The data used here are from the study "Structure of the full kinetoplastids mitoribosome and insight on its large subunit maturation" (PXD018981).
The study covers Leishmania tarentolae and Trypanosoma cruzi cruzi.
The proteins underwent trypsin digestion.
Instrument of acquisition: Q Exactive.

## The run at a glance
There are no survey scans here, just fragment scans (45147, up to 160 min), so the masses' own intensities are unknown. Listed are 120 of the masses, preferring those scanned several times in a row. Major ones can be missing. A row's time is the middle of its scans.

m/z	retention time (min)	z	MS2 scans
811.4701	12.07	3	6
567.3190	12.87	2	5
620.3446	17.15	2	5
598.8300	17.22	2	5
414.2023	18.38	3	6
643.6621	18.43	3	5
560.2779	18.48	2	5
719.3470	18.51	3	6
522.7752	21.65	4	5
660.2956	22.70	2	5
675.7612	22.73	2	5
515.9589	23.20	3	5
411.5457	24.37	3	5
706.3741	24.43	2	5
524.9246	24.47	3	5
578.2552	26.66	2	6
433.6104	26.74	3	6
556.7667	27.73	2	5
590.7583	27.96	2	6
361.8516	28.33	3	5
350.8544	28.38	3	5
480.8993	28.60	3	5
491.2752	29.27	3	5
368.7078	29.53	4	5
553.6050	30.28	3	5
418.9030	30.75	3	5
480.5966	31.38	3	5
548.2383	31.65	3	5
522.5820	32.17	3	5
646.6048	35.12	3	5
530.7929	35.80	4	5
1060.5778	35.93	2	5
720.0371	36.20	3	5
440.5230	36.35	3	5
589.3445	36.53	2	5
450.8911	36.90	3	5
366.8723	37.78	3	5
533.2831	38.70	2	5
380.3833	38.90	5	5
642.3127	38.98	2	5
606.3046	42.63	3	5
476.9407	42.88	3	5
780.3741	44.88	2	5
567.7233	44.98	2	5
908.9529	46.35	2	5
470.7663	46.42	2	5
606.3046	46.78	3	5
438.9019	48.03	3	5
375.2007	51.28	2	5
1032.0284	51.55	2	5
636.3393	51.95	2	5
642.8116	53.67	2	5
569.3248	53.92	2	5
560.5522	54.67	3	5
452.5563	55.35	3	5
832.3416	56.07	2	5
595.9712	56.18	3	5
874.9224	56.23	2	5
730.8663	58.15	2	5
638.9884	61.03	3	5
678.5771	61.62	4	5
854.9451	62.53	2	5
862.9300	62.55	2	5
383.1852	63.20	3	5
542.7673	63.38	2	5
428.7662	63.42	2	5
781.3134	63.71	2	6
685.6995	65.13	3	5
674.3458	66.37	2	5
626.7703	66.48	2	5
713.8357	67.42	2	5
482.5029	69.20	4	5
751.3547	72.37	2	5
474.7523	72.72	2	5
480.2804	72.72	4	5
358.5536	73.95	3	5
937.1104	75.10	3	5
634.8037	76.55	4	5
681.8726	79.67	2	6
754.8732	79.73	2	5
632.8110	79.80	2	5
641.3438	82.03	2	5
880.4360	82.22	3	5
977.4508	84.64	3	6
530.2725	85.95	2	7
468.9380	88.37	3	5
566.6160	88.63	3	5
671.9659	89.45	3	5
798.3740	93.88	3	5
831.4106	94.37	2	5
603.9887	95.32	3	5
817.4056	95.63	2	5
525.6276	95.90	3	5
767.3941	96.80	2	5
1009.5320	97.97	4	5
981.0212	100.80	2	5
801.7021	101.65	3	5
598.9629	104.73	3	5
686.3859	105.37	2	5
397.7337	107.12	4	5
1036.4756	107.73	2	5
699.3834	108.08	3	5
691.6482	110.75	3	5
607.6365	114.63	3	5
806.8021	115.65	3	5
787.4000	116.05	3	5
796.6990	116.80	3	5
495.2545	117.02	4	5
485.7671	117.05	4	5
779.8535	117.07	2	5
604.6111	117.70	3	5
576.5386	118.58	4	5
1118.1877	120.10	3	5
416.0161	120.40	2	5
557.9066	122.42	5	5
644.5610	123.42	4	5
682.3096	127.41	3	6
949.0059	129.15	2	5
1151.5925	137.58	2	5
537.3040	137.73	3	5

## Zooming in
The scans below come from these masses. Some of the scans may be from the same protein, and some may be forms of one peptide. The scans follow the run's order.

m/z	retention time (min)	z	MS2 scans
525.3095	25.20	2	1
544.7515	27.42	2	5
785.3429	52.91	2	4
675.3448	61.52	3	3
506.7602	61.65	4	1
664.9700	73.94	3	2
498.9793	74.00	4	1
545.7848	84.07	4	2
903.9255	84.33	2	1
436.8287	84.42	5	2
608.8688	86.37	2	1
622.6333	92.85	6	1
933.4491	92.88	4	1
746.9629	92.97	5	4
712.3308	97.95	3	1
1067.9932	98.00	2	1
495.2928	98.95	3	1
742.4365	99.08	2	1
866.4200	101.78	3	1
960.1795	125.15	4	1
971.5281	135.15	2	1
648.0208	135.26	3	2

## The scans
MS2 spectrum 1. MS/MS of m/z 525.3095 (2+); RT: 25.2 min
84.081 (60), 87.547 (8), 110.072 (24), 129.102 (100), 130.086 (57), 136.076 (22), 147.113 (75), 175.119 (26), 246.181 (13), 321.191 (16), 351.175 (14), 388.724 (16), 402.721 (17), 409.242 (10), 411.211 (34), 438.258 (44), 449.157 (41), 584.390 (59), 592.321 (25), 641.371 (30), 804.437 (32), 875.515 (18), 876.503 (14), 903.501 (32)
Peptide candidates: {"KQRLDYVK": "65%"}
Annotated peaks:
147.113,y1
246.181,y2
409.242,y3
641.371,b5
321.191,b5^2
804.437,b6
402.721,b6^2
903.501,b7
129.102,y1-18
130.086,y1-17
388.724,y6-17^2
875.515,a7
84.081,imm. K-17
136.076,imm. Y

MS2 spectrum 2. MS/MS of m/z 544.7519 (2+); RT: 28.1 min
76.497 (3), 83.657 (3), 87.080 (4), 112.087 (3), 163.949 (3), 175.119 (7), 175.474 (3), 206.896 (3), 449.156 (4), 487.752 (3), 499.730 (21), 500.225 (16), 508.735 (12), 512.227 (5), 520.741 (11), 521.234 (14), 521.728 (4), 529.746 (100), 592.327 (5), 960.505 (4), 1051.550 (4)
Peptide candidates: no confident match

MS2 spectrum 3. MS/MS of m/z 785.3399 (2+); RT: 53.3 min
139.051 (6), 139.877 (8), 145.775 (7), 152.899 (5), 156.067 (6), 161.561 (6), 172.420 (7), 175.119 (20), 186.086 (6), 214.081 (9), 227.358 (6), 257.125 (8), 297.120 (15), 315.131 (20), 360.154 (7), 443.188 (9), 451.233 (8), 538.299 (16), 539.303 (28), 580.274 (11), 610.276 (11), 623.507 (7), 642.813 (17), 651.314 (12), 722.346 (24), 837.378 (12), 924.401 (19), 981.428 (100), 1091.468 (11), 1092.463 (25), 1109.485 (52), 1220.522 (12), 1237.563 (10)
Peptide candidates: {"GSSTQQGSDAAEFER": "99%"}
Annotated peaks:
175.119,y1
451.233,y3
580.274,y4
651.314,y5
722.346,y6
837.378,y7
924.401,y8
981.428,y9
1109.485,y10
1237.563,y11
1091.468,y10-18
1092.463,y10-17
1220.522,y11-17
610.276,y11-18^2
214.081,b3-18
315.131,b4-18
443.188,b5-18
186.086,int(QG)
257.125,int(QQ)

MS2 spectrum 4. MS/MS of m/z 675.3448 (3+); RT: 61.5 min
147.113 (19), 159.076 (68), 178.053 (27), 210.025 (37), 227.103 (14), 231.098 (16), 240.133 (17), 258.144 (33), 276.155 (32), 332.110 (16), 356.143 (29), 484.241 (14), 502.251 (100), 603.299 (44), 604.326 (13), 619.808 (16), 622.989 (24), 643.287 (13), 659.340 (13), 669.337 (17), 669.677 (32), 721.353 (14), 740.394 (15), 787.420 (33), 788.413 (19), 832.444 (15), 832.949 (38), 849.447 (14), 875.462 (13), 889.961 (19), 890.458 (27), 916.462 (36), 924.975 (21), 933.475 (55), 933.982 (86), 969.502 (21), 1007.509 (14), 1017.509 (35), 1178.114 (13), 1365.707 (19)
Peptide candidates: {"SASDGKLGYKTEIATPEEK": "99%"}
Annotated peaks:
147.113,y1
276.155,y2
502.251,y4
603.299,y5
787.420,y7
916.462,y8
1017.509,y9
832.444,y15^2
889.961,y16^2
933.475,y17^2
159.076,b2
659.340,b7
1007.509,b10
258.144,y2-18
484.241,y4-18
669.337,precursor-18^3
227.103,int(PE)
231.098,int(TE)
356.143,int(PEE)
669.677,precursor-18^3 13C
890.458,y16^2 13C
933.982,y17^2 13C

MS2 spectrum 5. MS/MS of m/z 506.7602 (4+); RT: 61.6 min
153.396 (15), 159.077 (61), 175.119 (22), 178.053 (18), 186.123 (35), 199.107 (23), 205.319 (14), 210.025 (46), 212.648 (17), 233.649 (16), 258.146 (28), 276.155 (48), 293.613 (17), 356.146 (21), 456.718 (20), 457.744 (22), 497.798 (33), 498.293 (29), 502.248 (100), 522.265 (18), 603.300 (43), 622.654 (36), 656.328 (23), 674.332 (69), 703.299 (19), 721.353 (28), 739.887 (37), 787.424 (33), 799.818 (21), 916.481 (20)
Same neutral mass as scan 4, at another charge and at about the same time. The peaks in common include that scan's b2, y2, y4, y5 and y7.
Peptide candidates: {"SASDGKLGYKTEIATPEEK": "90%"}
Annotated peaks:
276.155,y2
502.248,y4
603.300,y5
674.332,y6
787.424,y7
739.887,y13^2
622.654,y17^3
159.077,b2
258.146,y2-18
656.328,y6-18
186.123,int(GK)
199.107,int(TP)
356.146,int(PEE)

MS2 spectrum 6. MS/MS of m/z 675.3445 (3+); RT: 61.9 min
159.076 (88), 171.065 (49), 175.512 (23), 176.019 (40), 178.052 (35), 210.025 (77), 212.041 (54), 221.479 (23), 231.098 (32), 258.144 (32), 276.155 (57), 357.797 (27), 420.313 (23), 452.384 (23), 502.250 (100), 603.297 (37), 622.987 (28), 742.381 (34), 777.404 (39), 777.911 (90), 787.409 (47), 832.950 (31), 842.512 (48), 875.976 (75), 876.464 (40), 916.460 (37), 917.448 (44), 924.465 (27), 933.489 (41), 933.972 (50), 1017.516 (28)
The same neutral mass as scan 5, in a different charge state and at about the same time. Shared peaks include that scan's b2, y2, y4 and y5.
Peptide candidates: {"SASDGKLGYKTEIATPEEK": "90%"}
Annotated peaks:
276.155,y2
502.250,y4
603.297,y5
916.460,y8
1017.516,y9
159.076,b2
258.144,y2-18
924.465,y17-18^2

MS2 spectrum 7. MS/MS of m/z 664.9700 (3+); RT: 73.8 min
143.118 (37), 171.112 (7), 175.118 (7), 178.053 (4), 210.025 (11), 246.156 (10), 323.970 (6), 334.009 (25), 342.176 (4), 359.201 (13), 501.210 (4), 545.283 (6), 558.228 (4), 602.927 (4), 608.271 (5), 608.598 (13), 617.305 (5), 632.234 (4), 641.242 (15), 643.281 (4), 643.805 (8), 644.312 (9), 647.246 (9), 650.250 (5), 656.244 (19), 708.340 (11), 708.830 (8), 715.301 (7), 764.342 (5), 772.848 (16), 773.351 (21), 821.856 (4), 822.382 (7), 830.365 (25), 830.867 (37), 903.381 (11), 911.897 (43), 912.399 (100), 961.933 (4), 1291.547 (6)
Peptide candidates: {"AVYDEEGRGGHNYWPSR": "99%"}
Annotated peaks:
175.118,y1
359.201,y3
545.283,y4
708.340,y5
822.382,y6
643.805,y11^2
772.848,y13^2
830.365,y14^2
911.897,y15^2
171.112,b2
643.281,b12^2
342.176,y3-17
764.342,y13-17^2
821.856,y14-17^2
903.381,b8-17
143.118,a2
644.312,y11^2 13C
773.351,y13^2 13C
830.867,y14^2 13C

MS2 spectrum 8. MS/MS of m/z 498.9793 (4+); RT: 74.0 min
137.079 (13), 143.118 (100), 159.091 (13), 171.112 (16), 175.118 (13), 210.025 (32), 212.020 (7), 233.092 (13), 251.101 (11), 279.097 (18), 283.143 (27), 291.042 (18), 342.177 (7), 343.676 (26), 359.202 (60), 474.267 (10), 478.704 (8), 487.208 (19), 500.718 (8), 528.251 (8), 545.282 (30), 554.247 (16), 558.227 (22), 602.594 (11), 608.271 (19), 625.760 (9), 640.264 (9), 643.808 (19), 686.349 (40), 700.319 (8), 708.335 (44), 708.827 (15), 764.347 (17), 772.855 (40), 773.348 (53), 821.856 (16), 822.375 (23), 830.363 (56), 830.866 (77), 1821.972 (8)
The same neutral mass as scan 7, in a different charge state and at about the same time. Recurring here: that scan's b2, y1, y3, y4, y11^2, y13^2 and y14^2.
Peptide candidates: {"AVYDEEGRGGHNYWPSR": "99%"}
Annotated peaks:
175.118,y1
359.202,y3
545.282,y4
643.808,y11^2
772.855,y13^2
830.363,y14^2
608.271,y15^3
171.112,b2
342.177,y3-17
528.251,y4-17
821.856,y14-17^2
143.118,a2
251.101,int(YD-28)
279.097,int(YD)
159.091,imm. W
830.866,y14^2 13C

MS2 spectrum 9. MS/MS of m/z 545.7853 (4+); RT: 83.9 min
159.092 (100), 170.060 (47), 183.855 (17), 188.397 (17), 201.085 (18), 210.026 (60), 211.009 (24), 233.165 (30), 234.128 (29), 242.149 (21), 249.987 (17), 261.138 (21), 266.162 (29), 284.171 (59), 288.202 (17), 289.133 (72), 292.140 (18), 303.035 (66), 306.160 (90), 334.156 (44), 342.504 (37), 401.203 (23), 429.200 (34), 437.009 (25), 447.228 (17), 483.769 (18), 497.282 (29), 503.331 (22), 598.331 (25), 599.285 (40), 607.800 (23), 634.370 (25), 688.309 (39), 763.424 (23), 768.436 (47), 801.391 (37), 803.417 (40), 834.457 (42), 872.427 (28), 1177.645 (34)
Peptide candidates: {"WFIQPGHHPNPTGLTNVHK": "90%"}
Annotated peaks:
284.171,y2
497.282,y4
598.331,y5
768.436,y7
483.769,y9^2
1177.645,y11
803.417,y15^2
334.156,b2
607.800,b10^2
266.162,y2-18
599.285,b10-17^2
306.160,a2
292.140,int(PGH)
429.200,int(PGHH)
159.092,imm. W

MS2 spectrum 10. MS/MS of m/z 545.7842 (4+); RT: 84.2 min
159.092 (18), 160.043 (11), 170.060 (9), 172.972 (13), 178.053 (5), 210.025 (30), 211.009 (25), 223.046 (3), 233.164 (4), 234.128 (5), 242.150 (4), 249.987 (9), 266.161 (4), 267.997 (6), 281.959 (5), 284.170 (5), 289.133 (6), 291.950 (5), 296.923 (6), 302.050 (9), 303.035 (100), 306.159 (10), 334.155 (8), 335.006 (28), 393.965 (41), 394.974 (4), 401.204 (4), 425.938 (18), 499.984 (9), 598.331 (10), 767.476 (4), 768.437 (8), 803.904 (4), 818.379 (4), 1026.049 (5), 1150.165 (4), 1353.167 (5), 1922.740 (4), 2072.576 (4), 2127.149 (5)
Same precursor as scan 9 and at about the same time. The peaks in common include scan 9's b2, y2, y5 and y7.
Peptide candidates: {"WFIQPGHHPNPTGLTNVHK": "60%"}
Annotated peaks:
284.170,y2
598.331,y5
768.437,y7
334.155,b2
266.161,y2-18
306.159,a2
159.092,imm. W

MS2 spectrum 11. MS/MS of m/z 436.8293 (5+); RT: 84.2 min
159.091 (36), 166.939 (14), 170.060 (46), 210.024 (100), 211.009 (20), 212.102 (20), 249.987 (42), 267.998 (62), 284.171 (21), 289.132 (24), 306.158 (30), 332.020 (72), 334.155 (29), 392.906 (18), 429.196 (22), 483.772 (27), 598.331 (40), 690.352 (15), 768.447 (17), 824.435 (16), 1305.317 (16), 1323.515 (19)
The same neutral mass as scan 9, at another charge and at about the same time. The peaks in common include that scan's b2, y2, y5 and y9^2.
Peptide candidates: {"WFIQPGHHPNPTGLTNVHK": "90%"}
Annotated peaks:
284.171,y2
598.331,y5
483.772,y9^2
334.155,b2
306.158,a2
429.196,int(PGHH)
159.091,imm. W

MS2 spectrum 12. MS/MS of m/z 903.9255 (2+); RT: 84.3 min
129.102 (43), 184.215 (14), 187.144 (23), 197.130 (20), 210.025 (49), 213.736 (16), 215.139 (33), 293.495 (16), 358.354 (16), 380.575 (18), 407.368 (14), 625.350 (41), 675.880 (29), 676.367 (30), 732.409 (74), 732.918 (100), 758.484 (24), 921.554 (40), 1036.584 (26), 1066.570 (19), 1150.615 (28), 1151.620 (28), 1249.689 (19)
Peptide candidates: not identified

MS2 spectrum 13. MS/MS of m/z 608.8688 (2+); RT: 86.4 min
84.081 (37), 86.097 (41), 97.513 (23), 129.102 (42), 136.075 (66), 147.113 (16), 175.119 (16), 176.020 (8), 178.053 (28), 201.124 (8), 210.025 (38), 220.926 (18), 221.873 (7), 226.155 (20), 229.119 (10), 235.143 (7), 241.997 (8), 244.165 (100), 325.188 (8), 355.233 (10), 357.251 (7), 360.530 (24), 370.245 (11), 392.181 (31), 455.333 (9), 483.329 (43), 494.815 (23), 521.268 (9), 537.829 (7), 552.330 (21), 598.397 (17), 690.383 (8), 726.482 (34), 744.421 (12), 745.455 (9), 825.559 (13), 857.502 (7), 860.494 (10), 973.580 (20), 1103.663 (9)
Peptide candidates: {"LDYVKAGLLPK": "99%"}
Annotated peaks:
147.113,y1
244.165,y2
357.251,y3
598.397,y6
726.482,y7
825.559,y8
494.815,y9^2
1103.663,y10
552.330,y10^2
229.119,b2
392.181,b3
690.383,b6
860.494,b8
973.580,b9
129.102,y1-18
226.155,y2-18
355.233,y7-17^2
201.124,a2
370.245,int(KAGL)
84.081,imm. K-17
86.097,imm. L/I
136.075,imm. Y

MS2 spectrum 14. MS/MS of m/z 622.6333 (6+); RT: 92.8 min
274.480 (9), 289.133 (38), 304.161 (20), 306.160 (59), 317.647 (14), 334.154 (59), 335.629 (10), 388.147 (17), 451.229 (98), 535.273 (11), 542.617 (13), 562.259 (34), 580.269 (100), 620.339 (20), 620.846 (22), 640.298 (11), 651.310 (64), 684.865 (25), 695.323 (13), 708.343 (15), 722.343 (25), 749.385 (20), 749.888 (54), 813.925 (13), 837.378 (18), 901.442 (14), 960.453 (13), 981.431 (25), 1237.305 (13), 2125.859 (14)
Compared with scan 3, the neutral mass is about 2161.09 Da heavier. Shared peaks include scan 3's y3, y4, y5, y6, y7 and y9.
Peptide candidates: {"WFIQPGHHPNPTGLTNVHKGSSTQQGSDAAEFER": "60%"}
Annotated peaks:
304.161,y2
451.229,y3
580.269,y4
651.310,y5
722.343,y6
837.378,y7
981.431,y9
334.154,b2
562.259,y4-18
317.647,y5-17^2
306.160,a2
388.147,int(QGSD)
640.298,int(PGHHPN)

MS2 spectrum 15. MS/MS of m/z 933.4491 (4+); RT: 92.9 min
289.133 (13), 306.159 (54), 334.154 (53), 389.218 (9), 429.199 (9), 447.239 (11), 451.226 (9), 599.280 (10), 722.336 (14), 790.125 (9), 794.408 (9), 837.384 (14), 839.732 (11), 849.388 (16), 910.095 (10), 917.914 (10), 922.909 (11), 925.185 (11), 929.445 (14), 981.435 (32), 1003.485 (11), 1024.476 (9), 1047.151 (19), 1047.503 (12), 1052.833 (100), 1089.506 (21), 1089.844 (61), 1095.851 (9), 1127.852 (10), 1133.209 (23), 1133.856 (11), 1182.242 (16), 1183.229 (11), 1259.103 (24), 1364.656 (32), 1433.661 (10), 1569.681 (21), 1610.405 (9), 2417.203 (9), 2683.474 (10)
Relative to scan 3, this peptide measures about 2161.10 Da heavier. The peaks in common include scan 3's y3, y6, y7 and y9.
Peptide candidates: {"WFIQPGHHPNPTGLTNVHKGSSTQQGSDAAEFER": "90%"}
Annotated peaks:
451.226,y3
722.336,y6
837.384,y7
981.435,y9
1569.681,y15
849.388,y16^2
917.914,y17^2
1024.476,y19^2
1259.103,y24^2
839.732,y24^3
1364.656,y26^2
910.095,y26^3
1052.833,y30^3
1133.209,y32^3
1182.242,y33^3
334.154,b2
447.239,b3
1003.485,b8
599.280,b10-17^2
306.159,a2
389.218,int(FIQ)
429.199,int(PGHH)

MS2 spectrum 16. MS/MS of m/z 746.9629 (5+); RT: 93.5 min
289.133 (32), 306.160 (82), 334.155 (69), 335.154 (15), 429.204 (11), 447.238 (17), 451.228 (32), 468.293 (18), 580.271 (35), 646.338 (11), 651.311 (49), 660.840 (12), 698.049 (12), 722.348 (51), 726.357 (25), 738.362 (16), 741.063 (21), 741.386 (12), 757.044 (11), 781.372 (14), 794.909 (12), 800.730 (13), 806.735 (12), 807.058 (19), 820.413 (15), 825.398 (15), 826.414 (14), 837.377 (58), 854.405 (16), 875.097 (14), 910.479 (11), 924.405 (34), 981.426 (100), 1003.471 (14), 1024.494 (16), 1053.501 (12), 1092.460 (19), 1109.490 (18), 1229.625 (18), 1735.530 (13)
Same neutral mass as scan 15, in a different charge state. The peaks in common include scan 15's b2, b3, b8, y3, y6, y7, y9 and y19^2.
Peptide candidates: {"WFIQPGHHPNPTGLTNVHKGSSTQQGSDAAEFER": "90%"}
Annotated peaks:
451.228,y3
580.271,y4
651.311,y5
722.348,y6
837.377,y7
924.405,y8
981.426,y9
1109.490,y10
1024.494,y19^2
334.155,b2
447.238,b3
1003.471,b8
1092.460,y10-17
726.357,b13-18^2
306.160,a2

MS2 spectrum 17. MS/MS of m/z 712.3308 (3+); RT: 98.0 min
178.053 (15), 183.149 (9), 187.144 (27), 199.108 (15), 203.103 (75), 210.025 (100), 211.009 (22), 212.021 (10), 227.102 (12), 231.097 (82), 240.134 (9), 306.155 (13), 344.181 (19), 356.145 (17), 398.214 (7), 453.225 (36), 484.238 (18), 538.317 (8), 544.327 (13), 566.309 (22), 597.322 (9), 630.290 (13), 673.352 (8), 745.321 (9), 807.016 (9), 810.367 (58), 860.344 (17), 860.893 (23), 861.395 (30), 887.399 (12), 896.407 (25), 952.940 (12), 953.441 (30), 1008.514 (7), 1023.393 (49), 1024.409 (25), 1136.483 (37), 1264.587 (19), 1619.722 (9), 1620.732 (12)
Peptide candidates: {"TEIATPEEKIYDDEYYR": "99%"}
Annotated peaks:
630.290,y4
745.321,y5
860.344,y6
1023.393,y7
1136.483,y8
1264.587,y9
1619.722,y12
810.367,y12^2
860.893,y13^2
896.407,y14^2
952.940,y15^2
231.097,b2
344.181,b3
887.399,y14-18^2
203.103,a2
199.108,int(TP)
227.102,int(PE)
356.145,int(PEE)
484.238,int(PEEK)
597.322,int(PEEKI)
861.395,y13^2 13C
1620.732,y12 13C

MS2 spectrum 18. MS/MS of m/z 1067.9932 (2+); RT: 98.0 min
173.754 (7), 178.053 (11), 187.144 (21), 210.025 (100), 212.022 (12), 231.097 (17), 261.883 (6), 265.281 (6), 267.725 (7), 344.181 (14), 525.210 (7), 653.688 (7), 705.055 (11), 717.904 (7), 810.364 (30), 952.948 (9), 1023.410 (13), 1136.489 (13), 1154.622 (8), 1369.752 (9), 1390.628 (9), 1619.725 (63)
The same neutral mass as scan 17, in a different charge state and at about the same time. Shared peaks include that scan's b2, b3, y7, y8, y12, y12^2 and y15^2.
Peptide candidates: {"TEIATPEEKIYDDEYYR": "90%"}
Annotated peaks:
1023.410,y7
1136.489,y8
1619.725,y12
810.364,y12^2
952.948,y15^2
231.097,b2
344.181,b3

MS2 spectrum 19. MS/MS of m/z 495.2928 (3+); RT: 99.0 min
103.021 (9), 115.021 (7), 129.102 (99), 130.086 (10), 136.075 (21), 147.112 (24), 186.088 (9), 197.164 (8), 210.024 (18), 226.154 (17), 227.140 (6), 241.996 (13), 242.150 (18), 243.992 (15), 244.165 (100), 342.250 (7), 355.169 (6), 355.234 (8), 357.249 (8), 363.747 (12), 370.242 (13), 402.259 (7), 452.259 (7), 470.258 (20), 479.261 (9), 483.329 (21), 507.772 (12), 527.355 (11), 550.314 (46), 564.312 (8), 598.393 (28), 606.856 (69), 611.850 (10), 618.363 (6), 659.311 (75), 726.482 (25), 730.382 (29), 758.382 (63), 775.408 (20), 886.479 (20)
Against scan 13, the neutral mass is about 267.13 Da heavier. The peaks in common include scan 13's y1, y2, y3, y6 and y7. Shifted by that mass: scan 13's b3 to 659.311 (b5 here).
Peptide candidates: {"(pyro)-QRLDYVKAGLLPK": "99%"}
Annotated peaks:
147.112,y1
244.165,y2
357.249,y3
527.355,y5
598.393,y6
726.482,y7
363.747,y7^2
659.311,b5
758.382,b6
886.479,b7
479.261,b8^2
507.772,b9^2
564.312,b10^2
129.102,y1-18
130.086,y1-17
226.154,y2-18
227.140,y2-17
355.234,y7-17^2
470.258,b8-18^2
611.850,b11-18^2
242.150,int(AGL)
370.242,int(KAGL)
136.075,imm. Y

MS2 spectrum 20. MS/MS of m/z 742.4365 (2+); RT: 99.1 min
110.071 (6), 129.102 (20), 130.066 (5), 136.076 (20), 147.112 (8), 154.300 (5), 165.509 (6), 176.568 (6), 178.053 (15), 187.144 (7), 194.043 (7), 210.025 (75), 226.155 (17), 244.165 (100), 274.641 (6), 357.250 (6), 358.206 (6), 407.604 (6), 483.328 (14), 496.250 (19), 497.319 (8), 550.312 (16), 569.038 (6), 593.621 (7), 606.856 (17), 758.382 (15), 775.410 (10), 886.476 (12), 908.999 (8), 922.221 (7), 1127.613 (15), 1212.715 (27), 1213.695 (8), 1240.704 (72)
Same neutral mass as scan 19, at another charge and at about the same time. Shared peaks include that scan's b6, b7, y1, y2 and y3.
Peptide candidates: {"(pyro)-QRLDYVKAGLLPK": "99%"}
Annotated peaks:
147.112,y1
244.165,y2
357.250,y3
496.250,b4
758.382,b6
886.476,b7
1127.613,b10
1240.704,b11
129.102,y1-18
226.155,y2-18
1212.715,a11
136.076,imm. Y

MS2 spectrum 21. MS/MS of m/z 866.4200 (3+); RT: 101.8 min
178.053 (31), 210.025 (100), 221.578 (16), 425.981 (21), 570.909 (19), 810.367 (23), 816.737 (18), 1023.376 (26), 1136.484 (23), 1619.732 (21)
Peptide candidates: {"LGYKTEIATPEEKIYDDEYYR isolated at M+1": "60%"}
Annotated peaks:
1136.484,y8
1619.732,y12
810.367,y12^2

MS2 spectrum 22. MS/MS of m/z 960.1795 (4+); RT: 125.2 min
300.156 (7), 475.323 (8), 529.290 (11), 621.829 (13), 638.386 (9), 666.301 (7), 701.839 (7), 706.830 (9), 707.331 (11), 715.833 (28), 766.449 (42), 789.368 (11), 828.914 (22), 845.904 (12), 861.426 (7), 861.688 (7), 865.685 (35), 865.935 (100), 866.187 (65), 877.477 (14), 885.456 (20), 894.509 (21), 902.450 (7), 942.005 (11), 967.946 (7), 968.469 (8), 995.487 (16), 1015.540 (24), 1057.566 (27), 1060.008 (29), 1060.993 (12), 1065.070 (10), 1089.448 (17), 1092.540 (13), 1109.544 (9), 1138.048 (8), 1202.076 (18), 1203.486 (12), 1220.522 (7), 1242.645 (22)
Peptide candidates: not identified

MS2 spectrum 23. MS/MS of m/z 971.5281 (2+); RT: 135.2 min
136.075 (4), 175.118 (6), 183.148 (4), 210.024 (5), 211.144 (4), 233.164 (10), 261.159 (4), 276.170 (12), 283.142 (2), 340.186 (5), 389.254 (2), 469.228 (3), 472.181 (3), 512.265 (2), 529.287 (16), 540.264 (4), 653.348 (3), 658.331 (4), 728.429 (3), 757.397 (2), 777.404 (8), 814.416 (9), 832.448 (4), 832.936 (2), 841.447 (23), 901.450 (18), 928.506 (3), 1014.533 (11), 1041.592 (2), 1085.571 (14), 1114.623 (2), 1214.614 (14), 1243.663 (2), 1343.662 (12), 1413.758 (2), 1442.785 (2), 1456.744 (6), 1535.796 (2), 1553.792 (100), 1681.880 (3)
Peptide candidates: {"LFKPLEEALSGVEPWAR": "99%"}
Annotated peaks:
175.118,y1
529.287,y4
658.331,y5
757.397,y6
814.416,y7
901.450,y8
1014.533,y9
1085.571,y10
1214.614,y11
1343.662,y12
1456.744,y13
1553.792,y14
777.404,y14^2
1681.880,y15
841.447,y15^2
261.159,b2
389.254,b3
728.429,b6
928.506,b8
1041.592,b9
1413.758,b13
512.265,y4-17
832.448,y15-18^2
832.936,y15-17^2
233.164,a2
183.148,int(PL-28)
211.144,int(PL)
276.170,int(FK)
340.186,int(PLE)
469.228,int(PLEE)
540.264,int(PLEEA)
653.348,int(PLEEAL)

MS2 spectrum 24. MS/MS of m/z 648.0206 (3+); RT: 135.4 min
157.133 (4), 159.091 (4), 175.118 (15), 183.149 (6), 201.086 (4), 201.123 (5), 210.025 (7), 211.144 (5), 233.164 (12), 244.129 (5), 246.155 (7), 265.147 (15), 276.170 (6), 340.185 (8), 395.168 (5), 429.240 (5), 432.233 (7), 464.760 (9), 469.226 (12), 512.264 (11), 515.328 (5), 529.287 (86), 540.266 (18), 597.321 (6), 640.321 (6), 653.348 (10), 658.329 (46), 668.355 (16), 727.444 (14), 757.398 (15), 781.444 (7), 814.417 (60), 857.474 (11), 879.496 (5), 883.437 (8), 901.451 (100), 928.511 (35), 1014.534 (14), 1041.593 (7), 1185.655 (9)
The same neutral mass as scan 23, at another charge and at about the same time. Shared peaks include that scan's b9, y1, y4, y5, y6, y7, y8 and y9.
Peptide candidates: {"LFKPLEEALSGVEPWAR": "99%"}
Annotated peaks:
175.118,y1
246.155,y2
432.233,y3
529.287,y4
265.147,y4^2
658.329,y5
757.398,y6
814.417,y7
901.451,y8
1014.534,y9
857.474,b7
429.240,b7^2
928.511,b8
464.760,b8^2
1041.593,b9
1185.655,b11
512.264,y4-17
640.321,y5-18
883.437,y8-18
233.164,a2
183.149,int(PL-28)
201.086,int(EA)
201.123,int(LS)
211.144,int(PL)
244.129,int(SGV)
276.170,int(FK)
340.185,int(PLE)
469.226,int(PLEE)
540.266,int(PLEEA)
653.348,int(PLEEAL)
159.091,imm. W

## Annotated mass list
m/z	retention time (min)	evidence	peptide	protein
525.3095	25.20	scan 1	KQRLDYVK (uncertain)	Uncharacterized protein (A0A640KT07), if the peptide is right
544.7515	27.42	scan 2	unlabelled	-
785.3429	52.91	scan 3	GSSTQQGSDAAEFER	Enoyl-CoA hydratase/isomerase domain-containing protein (A0A2V2WJM7)
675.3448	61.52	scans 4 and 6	SASDGKLGYKTEIATPEEK	Enoyl-CoA hydratase/isomerase domain-containing protein (A0A2V2WJM7)
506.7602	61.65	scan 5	SASDGKLGYKTEIATPEEK	Enoyl-CoA hydratase/isomerase domain-containing protein (A0A2V2WJM7)
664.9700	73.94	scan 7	AVYDEEGRGGHNYWPSR	Enoyl-CoA hydratase/isomerase domain-containing protein (A0A2V2WJM7)
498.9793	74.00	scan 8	AVYDEEGRGGHNYWPSR	Enoyl-CoA hydratase/isomerase domain-containing protein (A0A2V2WJM7)
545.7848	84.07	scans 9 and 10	WFIQPGHHPNPTGLTNVHK	Enoyl-CoA hydratase/isomerase domain-containing protein (A0A2V2WJM7)
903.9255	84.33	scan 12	unlabelled	-
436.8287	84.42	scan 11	WFIQPGHHPNPTGLTNVHK	Enoyl-CoA hydratase/isomerase domain-containing protein (A0A2V2WJM7)
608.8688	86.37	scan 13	LDYVKAGLLPK	Uncharacterized protein (A0A640KT07)
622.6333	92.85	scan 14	WFIQPGHHPNPTGLTNVHKGSSTQQGSDAAEFER (uncertain)	Enoyl-CoA hydratase/isomerase domain-containing protein (A0A2V2WJM7), if the peptide is right
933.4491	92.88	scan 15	WFIQPGHHPNPTGLTNVHKGSSTQQGSDAAEFER	Enoyl-CoA hydratase/isomerase domain-containing protein (A0A2V2WJM7)
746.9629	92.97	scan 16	WFIQPGHHPNPTGLTNVHKGSSTQQGSDAAEFER	Enoyl-CoA hydratase/isomerase domain-containing protein (A0A2V2WJM7)
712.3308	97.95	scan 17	TEIATPEEKIYDDEYYR	Enoyl-CoA hydratase/isomerase domain-containing protein (A0A2V2WJM7)
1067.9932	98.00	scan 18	TEIATPEEKIYDDEYYR	Enoyl-CoA hydratase/isomerase domain-containing protein (A0A2V2WJM7)
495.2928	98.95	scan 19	(pyro)-QRLDYVKAGLLPK	Uncharacterized protein (A0A640KT07)
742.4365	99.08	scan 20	(pyro)-QRLDYVKAGLLPK	Uncharacterized protein (A0A640KT07)
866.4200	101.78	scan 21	LGYKTEIATPEEKIYDDEYYR isolated at M+1 (uncertain)	Enoyl-CoA hydratase/isomerase domain-containing protein (A0A2V2WJM7), if the peptide is right
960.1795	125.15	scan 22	unlabelled	-
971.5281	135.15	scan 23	LFKPLEEALSGVEPWAR	Enoyl-CoA hydratase/isomerase domain-containing protein (A0A2V2WJM7)
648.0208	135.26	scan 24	LFKPLEEALSGVEPWAR	Enoyl-CoA hydratase/isomerase domain-containing protein (A0A2V2WJM7)

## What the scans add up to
- Scans 3, 4, 5, 6, 7, 8, 9, 11, 15, 16, 17, 18, 23 and 24: 7 peptides of Enoyl-CoA hydratase/isomerase domain-containing protein (C3747_85g224, A0A2V2WJM7, Trypanosoma cruzi). These scans cover residues 1016-1032, 1052-1068 and 1073-1133 of its 1181 residues. Scans 10, 14 and 21 may belong here too.
- Scans 13, 19 and 20: 2 peptides of Uncharacterized protein (LtaPh_3008400, A0A640KT07, Leishmania tarentolae). These scans cover residues 161-173 of its 173 residues. Scan 1 may belong here too.